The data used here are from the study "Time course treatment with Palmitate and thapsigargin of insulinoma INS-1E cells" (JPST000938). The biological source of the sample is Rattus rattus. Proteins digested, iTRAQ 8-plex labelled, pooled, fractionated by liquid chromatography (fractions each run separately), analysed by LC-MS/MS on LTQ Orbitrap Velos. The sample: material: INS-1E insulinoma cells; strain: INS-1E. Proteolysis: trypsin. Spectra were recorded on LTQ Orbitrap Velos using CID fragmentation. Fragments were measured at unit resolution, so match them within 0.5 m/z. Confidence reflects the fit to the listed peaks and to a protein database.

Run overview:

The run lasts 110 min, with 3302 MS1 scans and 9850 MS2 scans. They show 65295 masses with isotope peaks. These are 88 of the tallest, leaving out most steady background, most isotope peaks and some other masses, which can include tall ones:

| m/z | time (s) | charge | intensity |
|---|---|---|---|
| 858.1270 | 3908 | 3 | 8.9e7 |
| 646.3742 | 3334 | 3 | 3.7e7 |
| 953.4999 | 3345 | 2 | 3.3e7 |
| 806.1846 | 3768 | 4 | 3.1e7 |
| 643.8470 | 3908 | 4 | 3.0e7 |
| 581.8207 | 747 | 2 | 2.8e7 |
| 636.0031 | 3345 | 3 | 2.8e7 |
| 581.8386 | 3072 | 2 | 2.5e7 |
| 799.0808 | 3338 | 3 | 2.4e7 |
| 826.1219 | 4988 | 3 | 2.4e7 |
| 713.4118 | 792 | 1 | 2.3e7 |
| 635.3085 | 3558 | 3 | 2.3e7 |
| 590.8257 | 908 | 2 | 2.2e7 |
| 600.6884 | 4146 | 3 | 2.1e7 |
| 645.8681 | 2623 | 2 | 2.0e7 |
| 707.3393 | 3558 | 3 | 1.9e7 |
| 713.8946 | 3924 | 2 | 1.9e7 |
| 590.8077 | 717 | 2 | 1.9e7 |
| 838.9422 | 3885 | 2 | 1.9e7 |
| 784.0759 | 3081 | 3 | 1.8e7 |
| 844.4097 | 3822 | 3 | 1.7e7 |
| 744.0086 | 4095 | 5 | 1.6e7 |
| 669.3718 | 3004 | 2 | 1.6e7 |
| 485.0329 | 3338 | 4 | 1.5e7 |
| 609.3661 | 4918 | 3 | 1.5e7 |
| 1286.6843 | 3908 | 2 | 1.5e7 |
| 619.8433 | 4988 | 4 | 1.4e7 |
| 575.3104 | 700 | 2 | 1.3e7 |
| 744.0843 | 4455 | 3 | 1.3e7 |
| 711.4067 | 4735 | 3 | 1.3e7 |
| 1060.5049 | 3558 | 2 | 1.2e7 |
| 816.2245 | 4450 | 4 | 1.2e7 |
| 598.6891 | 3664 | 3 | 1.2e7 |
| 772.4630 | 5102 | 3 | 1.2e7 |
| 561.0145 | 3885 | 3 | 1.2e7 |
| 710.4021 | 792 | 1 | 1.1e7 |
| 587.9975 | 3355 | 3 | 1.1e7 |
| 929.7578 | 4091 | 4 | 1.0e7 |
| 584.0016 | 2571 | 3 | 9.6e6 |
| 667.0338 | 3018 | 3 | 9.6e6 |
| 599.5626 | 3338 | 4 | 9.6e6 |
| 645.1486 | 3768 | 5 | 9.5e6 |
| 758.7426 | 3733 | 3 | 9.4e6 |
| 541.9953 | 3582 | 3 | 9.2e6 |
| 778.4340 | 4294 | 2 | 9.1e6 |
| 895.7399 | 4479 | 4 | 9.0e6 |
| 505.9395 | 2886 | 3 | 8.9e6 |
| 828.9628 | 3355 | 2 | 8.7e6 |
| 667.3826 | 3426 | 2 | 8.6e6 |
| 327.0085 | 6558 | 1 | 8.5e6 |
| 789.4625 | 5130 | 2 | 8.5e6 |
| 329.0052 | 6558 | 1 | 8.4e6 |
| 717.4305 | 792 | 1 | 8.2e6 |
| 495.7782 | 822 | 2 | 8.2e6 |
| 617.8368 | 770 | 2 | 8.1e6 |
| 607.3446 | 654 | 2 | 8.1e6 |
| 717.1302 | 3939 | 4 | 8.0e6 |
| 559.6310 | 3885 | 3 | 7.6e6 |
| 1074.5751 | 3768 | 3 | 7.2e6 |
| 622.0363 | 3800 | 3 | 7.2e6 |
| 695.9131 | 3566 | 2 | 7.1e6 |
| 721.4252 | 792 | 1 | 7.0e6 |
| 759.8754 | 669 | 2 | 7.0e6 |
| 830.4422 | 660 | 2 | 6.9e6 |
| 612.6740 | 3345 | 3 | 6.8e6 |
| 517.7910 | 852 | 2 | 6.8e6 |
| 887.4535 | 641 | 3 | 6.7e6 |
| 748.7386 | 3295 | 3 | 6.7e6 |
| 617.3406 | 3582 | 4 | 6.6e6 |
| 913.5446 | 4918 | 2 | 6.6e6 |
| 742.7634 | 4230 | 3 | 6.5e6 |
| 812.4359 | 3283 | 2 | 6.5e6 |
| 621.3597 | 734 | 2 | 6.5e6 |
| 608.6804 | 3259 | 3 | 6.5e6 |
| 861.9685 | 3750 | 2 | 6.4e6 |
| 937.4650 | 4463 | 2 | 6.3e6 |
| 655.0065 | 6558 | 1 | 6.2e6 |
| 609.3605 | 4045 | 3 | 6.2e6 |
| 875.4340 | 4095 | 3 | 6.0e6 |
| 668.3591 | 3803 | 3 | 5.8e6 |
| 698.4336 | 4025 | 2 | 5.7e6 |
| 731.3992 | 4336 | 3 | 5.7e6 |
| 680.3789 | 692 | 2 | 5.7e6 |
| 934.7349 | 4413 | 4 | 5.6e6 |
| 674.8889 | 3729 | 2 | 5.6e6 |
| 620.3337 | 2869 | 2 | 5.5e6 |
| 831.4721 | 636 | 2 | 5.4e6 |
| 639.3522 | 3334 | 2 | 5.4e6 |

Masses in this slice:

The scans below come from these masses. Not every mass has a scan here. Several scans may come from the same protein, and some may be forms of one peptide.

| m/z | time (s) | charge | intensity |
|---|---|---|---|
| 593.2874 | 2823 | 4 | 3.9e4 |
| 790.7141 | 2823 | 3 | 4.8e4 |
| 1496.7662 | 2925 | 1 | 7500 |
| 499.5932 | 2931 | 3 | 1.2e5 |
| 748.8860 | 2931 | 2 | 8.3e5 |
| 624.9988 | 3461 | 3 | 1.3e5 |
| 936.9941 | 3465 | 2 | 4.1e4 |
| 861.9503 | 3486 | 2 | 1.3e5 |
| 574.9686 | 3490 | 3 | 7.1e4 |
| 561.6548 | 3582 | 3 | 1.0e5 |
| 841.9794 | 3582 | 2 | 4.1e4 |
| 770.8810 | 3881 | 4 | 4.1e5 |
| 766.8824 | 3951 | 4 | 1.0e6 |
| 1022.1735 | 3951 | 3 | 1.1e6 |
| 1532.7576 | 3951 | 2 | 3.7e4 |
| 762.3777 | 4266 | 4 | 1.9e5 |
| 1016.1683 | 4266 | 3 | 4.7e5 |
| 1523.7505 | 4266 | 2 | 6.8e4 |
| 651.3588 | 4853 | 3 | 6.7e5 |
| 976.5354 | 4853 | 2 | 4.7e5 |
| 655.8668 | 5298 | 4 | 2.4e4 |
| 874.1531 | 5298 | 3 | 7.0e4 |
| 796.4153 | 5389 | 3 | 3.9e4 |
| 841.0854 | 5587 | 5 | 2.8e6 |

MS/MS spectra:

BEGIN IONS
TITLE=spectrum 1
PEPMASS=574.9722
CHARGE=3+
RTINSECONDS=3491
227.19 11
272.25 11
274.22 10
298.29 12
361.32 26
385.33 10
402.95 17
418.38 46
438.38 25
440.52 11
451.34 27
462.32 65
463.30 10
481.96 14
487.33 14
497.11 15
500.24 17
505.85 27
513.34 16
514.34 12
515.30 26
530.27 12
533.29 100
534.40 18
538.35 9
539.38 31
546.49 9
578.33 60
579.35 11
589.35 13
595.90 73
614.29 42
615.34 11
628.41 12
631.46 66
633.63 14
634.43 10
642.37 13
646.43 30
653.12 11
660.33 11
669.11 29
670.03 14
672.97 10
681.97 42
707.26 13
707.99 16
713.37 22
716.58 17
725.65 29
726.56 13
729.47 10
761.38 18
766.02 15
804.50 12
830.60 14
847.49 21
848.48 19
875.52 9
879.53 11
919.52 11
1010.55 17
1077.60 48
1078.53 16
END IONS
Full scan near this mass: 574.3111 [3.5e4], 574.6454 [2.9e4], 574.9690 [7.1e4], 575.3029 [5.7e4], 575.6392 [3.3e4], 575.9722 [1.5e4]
Fragment ions: 274.22 (y2); 361.32 (y3); 418.38 (b1); 462.32 (y4); 463.30 (y4 13C); 481.96 (b6++); 515.30 (y5-H2O); 533.29 (y5); 534.40 (y5 13C); 539.38 (b7++); 578.33 (b2); 579.35 (b2 13C); 595.90 (b8++); 631.46 (b9++); 646.43 (y6); 681.97 (b10++); 716.58 (b11-H2O++); 725.65 (b11++); 761.38 (y7); 804.50 (b4); 847.49 (a5); 875.52 (b5); 919.52 (y9); 1077.60 (b7); 1078.53 (b7 13C)
Proposed sequence: (itraq8)-LC(cam)PEASDIATSVR
Confidence: high

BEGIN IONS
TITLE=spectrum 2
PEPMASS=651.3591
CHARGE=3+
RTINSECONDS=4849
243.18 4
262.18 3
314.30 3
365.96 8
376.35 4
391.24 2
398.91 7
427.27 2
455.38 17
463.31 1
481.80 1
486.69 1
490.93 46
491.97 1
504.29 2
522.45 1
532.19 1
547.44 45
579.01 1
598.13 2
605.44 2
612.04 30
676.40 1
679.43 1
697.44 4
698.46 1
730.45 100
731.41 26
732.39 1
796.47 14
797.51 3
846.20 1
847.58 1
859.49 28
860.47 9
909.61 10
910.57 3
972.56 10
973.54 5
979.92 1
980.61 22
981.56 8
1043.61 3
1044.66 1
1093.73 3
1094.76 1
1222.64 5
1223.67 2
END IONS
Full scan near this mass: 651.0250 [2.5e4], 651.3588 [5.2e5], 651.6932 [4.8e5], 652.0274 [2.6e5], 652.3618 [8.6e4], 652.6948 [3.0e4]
Fragment ions: 262.18 (y2); 365.96 (y6++); 376.35 (b1); 391.24 (y3); 398.91 (b5++); 455.38 (b6++); 463.31 (b2); 490.93 (b7++); 504.29 (y4); 547.44 (b8++); 612.04 (b9++); 697.44 (b4); 698.46 (b4 13C); 730.45 (y6); 731.41 (y6 13C); 796.47 (b5); 797.51 (b5 13C); 859.49 (y7); 860.47 (y7 13C); 909.61 (b6); 910.57 (b6 13C); 972.56 (y8); 973.54 (y8 13C); 980.61 (b7); 981.56 (b7 13C); 1043.61 (y9); 1044.66 (y9 13C); 1093.73 (b8); 1094.76 (b8 13C); 1222.64 (b9); 1223.67 (b9 13C)
Proposed sequence: (itraq8)-ASSFVLALEPELESR
Confidence: high

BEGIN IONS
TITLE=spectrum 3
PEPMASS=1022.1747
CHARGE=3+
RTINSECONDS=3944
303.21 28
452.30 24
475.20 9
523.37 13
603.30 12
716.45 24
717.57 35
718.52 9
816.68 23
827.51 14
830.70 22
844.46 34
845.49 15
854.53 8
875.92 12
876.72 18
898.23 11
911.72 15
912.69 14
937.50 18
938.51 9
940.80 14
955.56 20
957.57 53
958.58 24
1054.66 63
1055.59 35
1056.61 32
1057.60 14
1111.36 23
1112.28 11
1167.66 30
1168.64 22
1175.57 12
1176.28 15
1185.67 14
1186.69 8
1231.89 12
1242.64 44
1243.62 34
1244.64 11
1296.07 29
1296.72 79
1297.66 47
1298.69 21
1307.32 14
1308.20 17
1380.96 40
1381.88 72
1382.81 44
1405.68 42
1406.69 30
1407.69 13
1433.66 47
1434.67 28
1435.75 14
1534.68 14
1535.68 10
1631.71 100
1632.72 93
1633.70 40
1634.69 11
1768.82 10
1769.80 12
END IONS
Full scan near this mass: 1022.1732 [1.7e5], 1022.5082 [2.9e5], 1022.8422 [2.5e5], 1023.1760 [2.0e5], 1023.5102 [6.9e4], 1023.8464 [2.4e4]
Fragment ions: 303.21 (y2); 452.30 (b1); 475.20 (y4); 523.37 (b2); 603.30 (y5); 716.45 (y6); 717.57 (b10++); 816.68 (y14++); 827.51 (y7-NH3); 830.70 (b12++); 844.46 (y7); 845.49 (y7 13C); 854.53 (b5); 875.92 (y15-H2O++); 937.50 (b6-H2O); 938.51 (b6-H2O 13C); 940.80 (b14++ or y16-H2O++); 955.56 (b6); 957.57 (y8); 958.58 (y8 13C); 1054.66 (b16++); 1056.61 (y9); 1057.60 (y9 13C); 1111.36 (b17++); 1167.66 (b8); 1175.57 (b18++); 1185.67 (y10); 1186.69 (y10 13C); 1231.89 (b19++); 1242.64 (y11); 1243.62 (y11 13C); 1296.07 (b20++); 1296.72 (b9); 1297.66 (b9 13C); 1307.32 (y23++); 1381.88 (b22++); 1405.68 (y12); 1406.69 (y12 13C); 1433.66 (b10); 1434.67 (b10 13C); 1534.68 (y13); 1535.68 (y13 13C); 1631.71 (y14); 1632.72 (y14 13C); 1768.82 (y15); 1769.80 (y15 13C)
Proposed sequence: (itraq8)-FAC(cam)NGTVIEHPEYGEVIQLQGDQR
Confidence: high

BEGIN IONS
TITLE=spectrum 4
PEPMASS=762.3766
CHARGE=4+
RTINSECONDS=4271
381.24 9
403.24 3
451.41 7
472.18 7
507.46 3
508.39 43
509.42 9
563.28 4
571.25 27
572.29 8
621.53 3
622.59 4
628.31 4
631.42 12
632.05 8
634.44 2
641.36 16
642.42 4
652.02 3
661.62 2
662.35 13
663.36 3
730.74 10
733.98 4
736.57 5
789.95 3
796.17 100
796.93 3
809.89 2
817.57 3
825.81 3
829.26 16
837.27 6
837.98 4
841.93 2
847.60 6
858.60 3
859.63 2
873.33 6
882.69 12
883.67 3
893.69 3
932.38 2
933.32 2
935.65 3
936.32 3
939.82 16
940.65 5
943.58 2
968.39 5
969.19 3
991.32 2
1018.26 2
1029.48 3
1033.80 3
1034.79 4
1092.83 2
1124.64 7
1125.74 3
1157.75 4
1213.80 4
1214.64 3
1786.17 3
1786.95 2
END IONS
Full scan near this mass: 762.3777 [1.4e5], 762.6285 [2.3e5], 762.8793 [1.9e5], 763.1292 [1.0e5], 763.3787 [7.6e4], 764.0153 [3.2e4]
Fragment ions: 403.24 (b3); 451.41 (y1); 508.39 (y2); 509.42 (y2 13C); 563.28 (b4); 621.53 (y3); 631.42 (y9++); 652.02 (b10++); 662.35 (b5); 663.36 (b5 13C); 730.74 (y16+++); 736.57 (y4); 796.17 (y18+++); 829.26 (y19+++); 873.33 (y13++); 893.69 (b14++); 1213.80 (b20++)
Proposed sequence: (ac)-AEC(cam)C(cam)VPVC(cam)QRPIC(cam)IPPPYADLGK(itraq8)
Confidence: high

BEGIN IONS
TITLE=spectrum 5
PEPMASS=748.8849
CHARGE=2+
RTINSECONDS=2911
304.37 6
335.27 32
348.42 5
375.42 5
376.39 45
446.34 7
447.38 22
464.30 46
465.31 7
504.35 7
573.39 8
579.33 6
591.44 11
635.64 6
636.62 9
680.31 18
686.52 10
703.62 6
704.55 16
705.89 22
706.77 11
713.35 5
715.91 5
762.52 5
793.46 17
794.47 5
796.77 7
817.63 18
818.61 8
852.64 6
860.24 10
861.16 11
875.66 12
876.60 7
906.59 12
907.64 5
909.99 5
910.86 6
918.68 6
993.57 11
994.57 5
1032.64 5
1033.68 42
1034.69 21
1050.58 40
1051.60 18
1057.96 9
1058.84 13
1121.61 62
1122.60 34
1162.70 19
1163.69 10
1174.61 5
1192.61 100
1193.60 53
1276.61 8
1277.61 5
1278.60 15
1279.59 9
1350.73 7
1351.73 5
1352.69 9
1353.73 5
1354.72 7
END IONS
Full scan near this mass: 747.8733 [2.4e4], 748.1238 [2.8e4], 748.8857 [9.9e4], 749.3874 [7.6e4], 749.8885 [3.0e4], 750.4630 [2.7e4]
Fragment ions: 335.27 (y2); 348.42 (a1); 376.39 (b1); 446.34 (y3-H2O); 447.38 (b2); 464.30 (y3); 465.31 (y3 13C); 504.35 (b3); 573.39 (b4-H2O); 579.33 (y4); 591.44 (b4); 680.31 (y5); 686.52 (b5-H2O); 704.55 (b5); 793.46 (y6); 794.47 (y6 13C); 817.63 (b6); 818.61 (b6 13C); 906.59 (y7); 907.64 (y7 13C); 918.68 (b7); 993.57 (y8); 994.57 (y8 13C); 1032.64 (y9-H2O); 1033.68 (b8); 1034.69 (b8 13C); 1050.58 (y9); 1051.60 (y9 13C); 1121.61 (y10); 1122.60 (y10 13C); 1162.70 (b9); 1163.69 (b9 13C)
Proposed sequence: (itraq8)-AAGSLLTDEC(cam)R
Confidence: high

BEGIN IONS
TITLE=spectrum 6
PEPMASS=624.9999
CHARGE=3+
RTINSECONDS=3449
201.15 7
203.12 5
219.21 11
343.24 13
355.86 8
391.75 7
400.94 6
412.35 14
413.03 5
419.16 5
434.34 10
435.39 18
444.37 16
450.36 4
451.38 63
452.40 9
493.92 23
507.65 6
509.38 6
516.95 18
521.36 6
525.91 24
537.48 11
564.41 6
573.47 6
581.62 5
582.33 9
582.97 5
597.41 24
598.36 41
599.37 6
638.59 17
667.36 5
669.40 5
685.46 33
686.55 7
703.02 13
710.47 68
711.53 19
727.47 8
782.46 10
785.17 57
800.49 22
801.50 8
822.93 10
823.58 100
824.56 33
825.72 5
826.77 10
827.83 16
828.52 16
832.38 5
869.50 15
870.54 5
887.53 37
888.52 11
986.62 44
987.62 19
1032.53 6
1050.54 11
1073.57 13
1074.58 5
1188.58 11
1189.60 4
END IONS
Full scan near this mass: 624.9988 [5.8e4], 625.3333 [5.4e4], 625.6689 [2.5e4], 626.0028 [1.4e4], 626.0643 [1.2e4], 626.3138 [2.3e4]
Fragment ions: 343.24 (y3++); 355.86 (b3++); 400.94 (y4++); 412.35 (b4++); 434.34 (b1); 435.39 (y5-H2O++); 444.37 (y5++); 451.38 (y1); 452.40 (y1 13C); 493.92 (b5++); 516.95 (y6-H2O++); 525.91 (y6++); 537.48 (b6++); 573.47 (y7-H2O++); 582.33 (y7++); 597.41 (b2); 598.36 (y2); 599.37 (y2 13C); 638.59 (b8++); 667.36 (y3-H2O); 685.46 (y3); 686.55 (y3 13C); 703.02 (b9-H2O++); 710.47 (b3); 711.53 (b3 13C); 782.46 (y4-H2O); 800.49 (y4); 801.50 (y4 13C); 823.58 (b4); 824.56 (b4 13C); 869.50 (y5-H2O); 870.54 (y5-H2O 13C); 887.53 (y5); 888.52 (y5 13C); 986.62 (b5); 987.62 (b5 13C); 1032.53 (y6-H2O); 1050.54 (y6); 1073.57 (b6); 1074.58 (b6 13C); 1188.58 (b7); 1189.60 (b7 13C)
Proposed sequence: (itraq8)-EYILYSDSM(ox)K(itraq8)
Confidence: high

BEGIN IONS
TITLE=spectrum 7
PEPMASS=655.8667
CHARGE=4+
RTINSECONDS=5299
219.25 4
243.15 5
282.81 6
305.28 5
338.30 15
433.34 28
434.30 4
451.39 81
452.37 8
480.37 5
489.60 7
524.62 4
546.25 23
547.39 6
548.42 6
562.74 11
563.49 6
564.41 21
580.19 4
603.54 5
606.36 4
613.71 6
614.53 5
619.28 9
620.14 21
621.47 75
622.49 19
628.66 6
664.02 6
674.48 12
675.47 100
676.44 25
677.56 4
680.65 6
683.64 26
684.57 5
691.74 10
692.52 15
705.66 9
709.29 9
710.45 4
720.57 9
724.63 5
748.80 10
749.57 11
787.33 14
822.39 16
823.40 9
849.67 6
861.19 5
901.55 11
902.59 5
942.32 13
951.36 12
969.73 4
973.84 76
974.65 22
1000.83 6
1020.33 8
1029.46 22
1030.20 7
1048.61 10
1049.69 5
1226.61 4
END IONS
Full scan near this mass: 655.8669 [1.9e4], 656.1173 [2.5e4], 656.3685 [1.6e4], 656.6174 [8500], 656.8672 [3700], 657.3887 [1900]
Fragment ions: 282.81 (y2++); 338.30 (b3++); 433.34 (b1); 451.39 (y1); 452.37 (y1 13C); 564.41 (y2); 603.54 (y3-H2O); 619.28 (y8++); 621.47 (y3); 622.49 (y3 13C); 675.47 (b3); 676.44 (b3 13C); 683.64 (b9-H2O++); 692.52 (b9++); 705.66 (y10++); 720.57 (y4); 748.80 (b10++); 787.33 (y11++); 822.39 (b11++); 849.67 (y5); 901.55 (b5); 902.59 (b5 13C); 942.32 (b13-H2O++); 951.36 (b13++); 973.84 (y14++); 1020.33 (b15-H2O++); 1048.61 (b6); 1049.69 (b6 13C)
Proposed sequence: (itraq8)-QLEPEFYTALFQEVGLK(itraq8)
Confidence: high

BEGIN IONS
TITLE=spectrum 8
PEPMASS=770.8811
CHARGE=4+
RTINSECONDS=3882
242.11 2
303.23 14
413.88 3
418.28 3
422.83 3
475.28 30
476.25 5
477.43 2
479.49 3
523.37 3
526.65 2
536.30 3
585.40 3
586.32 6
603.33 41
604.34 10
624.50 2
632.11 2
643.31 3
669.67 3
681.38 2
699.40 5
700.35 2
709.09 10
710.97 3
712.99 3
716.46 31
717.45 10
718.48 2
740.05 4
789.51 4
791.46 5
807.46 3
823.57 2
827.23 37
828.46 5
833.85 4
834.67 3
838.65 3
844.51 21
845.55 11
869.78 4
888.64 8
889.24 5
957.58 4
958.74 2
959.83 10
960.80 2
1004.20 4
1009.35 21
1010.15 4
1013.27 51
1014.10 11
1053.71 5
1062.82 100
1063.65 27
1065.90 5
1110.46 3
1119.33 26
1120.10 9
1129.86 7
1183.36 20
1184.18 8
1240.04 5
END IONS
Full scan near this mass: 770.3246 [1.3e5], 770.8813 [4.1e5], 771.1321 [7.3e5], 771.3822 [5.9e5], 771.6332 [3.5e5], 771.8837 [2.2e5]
Relative to scan 3, this peptide measures about 15.99 Da heavier. Shared peaks include scan 3's b2, y2, y4, y5, y6 and y7. Moved by the same mass, divided by the ion's charge: that scan's b12++ to 838.65, b16++ to 1062.82, b17++ to 1119.33, b18++ to 1183.36.
Fragment ions: 303.23 (y2); 418.28 (y3); 422.83 (y7++); 475.28 (y4); 476.25 (y4 13C); 523.37 (b2); 585.40 (y5-H2O); 586.32 (y5-NH3); 603.33 (y5); 604.34 (y5 13C); 699.40 (y6-NH3); 700.35 (y6-NH3 13C); 716.46 (y6); 838.65 (b12++); 844.51 (y7); 845.55 (y7 13C); 1013.27 (b15++); 1062.82 (b16++); 1119.33 (b17++); 1183.36 (b18++)
Proposed sequence: (itraq8)-FAC(cam)NGTVIEHP(ox)EYGEVIQLQGDQR
Confidence: low
Not ruled out: (itraq8)-FAC(cam)NGTVIEH(ox)PEYGEVIQLQGDQR - very low
The site of the modification is ambiguous.

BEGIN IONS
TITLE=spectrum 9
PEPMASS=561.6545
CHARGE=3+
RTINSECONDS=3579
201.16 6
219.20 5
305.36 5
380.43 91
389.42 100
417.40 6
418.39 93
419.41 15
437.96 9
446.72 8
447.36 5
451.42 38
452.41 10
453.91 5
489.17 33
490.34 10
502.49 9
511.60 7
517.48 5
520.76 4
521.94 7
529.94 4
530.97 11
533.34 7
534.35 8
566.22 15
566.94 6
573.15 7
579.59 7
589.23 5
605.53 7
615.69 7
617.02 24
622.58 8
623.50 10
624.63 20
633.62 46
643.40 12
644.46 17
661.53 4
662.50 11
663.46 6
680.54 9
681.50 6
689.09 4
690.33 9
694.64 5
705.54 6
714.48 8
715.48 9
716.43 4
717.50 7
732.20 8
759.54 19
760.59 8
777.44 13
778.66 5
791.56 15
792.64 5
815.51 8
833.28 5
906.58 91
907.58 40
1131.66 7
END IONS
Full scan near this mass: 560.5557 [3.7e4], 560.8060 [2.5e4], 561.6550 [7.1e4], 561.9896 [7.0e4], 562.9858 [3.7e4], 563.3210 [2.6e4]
Fragment ions: 380.43 (y5-H2O++); 389.42 (y5++); 418.39 (b1); 419.41 (b1 13C); 437.96 (y6-H2O++); 451.42 (y1); 452.41 (y1 13C); 453.91 (b5++); 502.49 (b6++); 521.94 (b7-H2O++); 530.97 (b7++); 534.35 (y2-H2O); 566.22 (b8++); 605.53 (y3-H2O); 617.02 (b9++); 623.50 (y3); 624.63 (y9-H2O++); 633.62 (y9++); 644.46 (b3); 662.50 (y4-H2O); 680.54 (y4); 759.54 (y5-H2O); 760.59 (y5-H2O 13C); 777.44 (y5); 791.56 (b4); 792.64 (b4 13C); 906.58 (b5); 907.58 (b5 13C); 1131.66 (b8)
Proposed sequence: (itraq8)-IPEFDPGATK(itraq8)
Confidence: high

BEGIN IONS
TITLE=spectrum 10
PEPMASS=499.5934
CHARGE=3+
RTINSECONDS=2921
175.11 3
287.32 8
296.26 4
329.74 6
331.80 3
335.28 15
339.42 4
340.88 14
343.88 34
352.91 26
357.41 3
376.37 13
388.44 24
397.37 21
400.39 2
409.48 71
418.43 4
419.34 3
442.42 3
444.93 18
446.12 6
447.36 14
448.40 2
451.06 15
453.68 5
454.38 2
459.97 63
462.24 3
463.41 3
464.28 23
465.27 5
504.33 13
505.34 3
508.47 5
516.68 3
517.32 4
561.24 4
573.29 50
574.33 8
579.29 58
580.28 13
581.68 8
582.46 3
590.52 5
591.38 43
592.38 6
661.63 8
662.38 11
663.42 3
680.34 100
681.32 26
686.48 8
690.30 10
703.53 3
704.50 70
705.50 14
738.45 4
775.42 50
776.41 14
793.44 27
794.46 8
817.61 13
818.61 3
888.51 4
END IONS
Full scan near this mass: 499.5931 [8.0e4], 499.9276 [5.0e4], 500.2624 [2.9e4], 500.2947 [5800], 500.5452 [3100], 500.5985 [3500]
Same neutral mass as scan 5, at another charge and at about the same time. Recurring here: that scan's b4, b5, b6, y2, y3, y4, y5 and y6.
Fragment ions: 175.11 (y1); 335.28 (y2); 340.88 (y5++); 343.88 (b5-H2O++); 352.91 (b5++); 376.37 (b1); 388.44 (y6-H2O++); 397.37 (y6++); 409.48 (b6++); 444.93 (y7-H2O++); 447.36 (b2); 448.40 (b2 13C); 451.06 (b7-H2O++); 459.97 (b7++); 464.28 (y3); 465.27 (y3 13C); 504.33 (b3); 505.34 (b3 13C); 579.29 (y4); 580.28 (y4 13C); 591.38 (b4); 592.38 (b4 13C); 680.34 (y5); 681.32 (y5 13C); 686.48 (b5-H2O); 704.50 (b5); 705.50 (b5 13C); 793.44 (y6); 794.46 (y6 13C); 817.61 (b6); 818.61 (b6 13C); 888.51 (y7-H2O)
Proposed sequence: (itraq8)-AAGSLLTDEC(cam)R
Confidence: high

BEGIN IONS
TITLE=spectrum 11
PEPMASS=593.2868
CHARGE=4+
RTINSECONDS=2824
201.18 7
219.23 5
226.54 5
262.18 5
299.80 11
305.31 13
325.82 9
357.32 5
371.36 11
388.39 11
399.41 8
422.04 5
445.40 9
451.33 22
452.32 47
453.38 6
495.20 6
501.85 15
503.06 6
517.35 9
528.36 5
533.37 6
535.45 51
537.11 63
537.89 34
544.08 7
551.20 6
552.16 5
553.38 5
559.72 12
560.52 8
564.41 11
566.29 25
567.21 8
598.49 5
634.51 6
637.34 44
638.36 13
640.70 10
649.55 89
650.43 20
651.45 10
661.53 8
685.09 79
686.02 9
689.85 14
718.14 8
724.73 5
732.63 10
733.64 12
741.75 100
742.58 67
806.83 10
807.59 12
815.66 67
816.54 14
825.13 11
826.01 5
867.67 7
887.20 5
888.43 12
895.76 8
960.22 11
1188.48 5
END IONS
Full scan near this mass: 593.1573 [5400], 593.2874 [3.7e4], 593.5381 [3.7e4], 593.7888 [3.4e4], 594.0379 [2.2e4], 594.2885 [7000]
Fragment ions: 371.36 (b3++); 451.33 (y3); 452.32 (b1); 453.38 (b1 13C); 501.85 (b5++); 535.45 (y6++); 553.38 (a2); 566.29 (y4); 567.21 (y4 13C); 637.34 (y5); 638.36 (y5 13C); 649.55 (y8++); 685.09 (y9++); 741.75 (y10++); 815.66 (y11++); 867.67 (b9++); 888.43 (b4); 895.76 (y12++); 960.22 (y13++); 1188.48 (b7)
Proposed sequence: (itraq8)-M(ox)EC(cam)FNADLK(itraq8)ADM(ox)ER
Confidence: high

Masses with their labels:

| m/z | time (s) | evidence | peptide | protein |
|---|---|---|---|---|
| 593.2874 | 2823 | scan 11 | (itraq8)-M(ox)EC(cam)FNADLK(itraq8)ADM(ox)ER | Snx30 |
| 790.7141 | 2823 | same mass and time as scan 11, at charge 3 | (itraq8)-M(ox)EC(cam)FNADLK(itraq8)ADM(ox)ER | Snx30 |
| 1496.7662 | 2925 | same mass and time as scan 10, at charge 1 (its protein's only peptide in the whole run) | (itraq8)-AAGSLLTDEC(cam)R | Macrod1 (rests on one peptide) |
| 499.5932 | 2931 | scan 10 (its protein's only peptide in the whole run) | (itraq8)-AAGSLLTDEC(cam)R | Macrod1 (rests on one peptide) |
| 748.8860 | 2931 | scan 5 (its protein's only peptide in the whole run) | (itraq8)-AAGSLLTDEC(cam)R | Macrod1 (rests on one peptide) |
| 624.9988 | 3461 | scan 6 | (itraq8)-EYILYSDSM(ox)K(itraq8) | Snx30 |
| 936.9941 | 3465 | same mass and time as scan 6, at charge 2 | (itraq8)-EYILYSDSM(ox)K(itraq8) | Snx30 |
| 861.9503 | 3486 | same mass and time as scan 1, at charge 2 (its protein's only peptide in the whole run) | (itraq8)-LC(cam)PEASDIATSVR | Rufy1 (rests on one peptide) |
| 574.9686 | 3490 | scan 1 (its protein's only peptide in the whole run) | (itraq8)-LC(cam)PEASDIATSVR | Rufy1 (rests on one peptide) |
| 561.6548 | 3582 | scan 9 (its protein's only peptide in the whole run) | (itraq8)-IPEFDPGATK(itraq8) | Rcor3 (rests on one peptide) |
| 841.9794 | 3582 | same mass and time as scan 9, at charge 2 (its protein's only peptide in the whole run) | (itraq8)-IPEFDPGATK(itraq8) | Rcor3 (rests on one peptide) |
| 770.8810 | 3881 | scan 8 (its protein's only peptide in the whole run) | (itraq8)-FAC(cam)NGTVIEHP(ox)EYGEVIQLQGDQR (uncertain) | Eif1, if the peptide is right (rests on one peptide) |
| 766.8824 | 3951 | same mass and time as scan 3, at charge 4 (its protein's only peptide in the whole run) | (itraq8)-FAC(cam)NGTVIEHPEYGEVIQLQGDQR | Eif1 (rests on one peptide) |
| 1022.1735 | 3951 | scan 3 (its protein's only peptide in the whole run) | (itraq8)-FAC(cam)NGTVIEHPEYGEVIQLQGDQR | Eif1 (rests on one peptide) |
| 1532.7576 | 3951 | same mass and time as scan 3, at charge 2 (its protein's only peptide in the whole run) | (itraq8)-FAC(cam)NGTVIEHPEYGEVIQLQGDQR | Eif1 (rests on one peptide) |
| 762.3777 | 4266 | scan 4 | (ac)-AEC(cam)C(cam)VPVC(cam)QRPIC(cam)IPPPYADLGK(itraq8) | Vdac2 |
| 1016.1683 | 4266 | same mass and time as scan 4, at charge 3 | (ac)-AEC(cam)C(cam)VPVC(cam)QRPIC(cam)IPPPYADLGK(itraq8) | Vdac2 |
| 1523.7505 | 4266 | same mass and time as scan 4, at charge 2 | (ac)-AEC(cam)C(cam)VPVC(cam)QRPIC(cam)IPPPYADLGK(itraq8) | Vdac2 |
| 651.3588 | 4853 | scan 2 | (itraq8)-ASSFVLALEPELESR | Rpn1 |
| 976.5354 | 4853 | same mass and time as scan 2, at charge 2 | (itraq8)-ASSFVLALEPELESR | Rpn1 |
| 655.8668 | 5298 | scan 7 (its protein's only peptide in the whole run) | (itraq8)-QLEPEFYTALFQEVGLK(itraq8) | Ral GTPase-activating protein subunit beta (A6JWW9) (rests on one peptide) |
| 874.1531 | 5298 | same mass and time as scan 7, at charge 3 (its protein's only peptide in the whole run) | (itraq8)-QLEPEFYTALFQEVGLK(itraq8) | Ral GTPase-activating protein subunit beta (A6JWW9) (rests on one peptide) |
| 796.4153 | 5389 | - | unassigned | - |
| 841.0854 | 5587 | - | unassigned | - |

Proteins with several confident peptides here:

- Scans 6 and 11: 2 peptides of Sorting nexin-30 (Snx30, A0A0G2JUF2, Rattus norvegicus). These scans cover residues 329-338 and 379-392 of its 470 residues.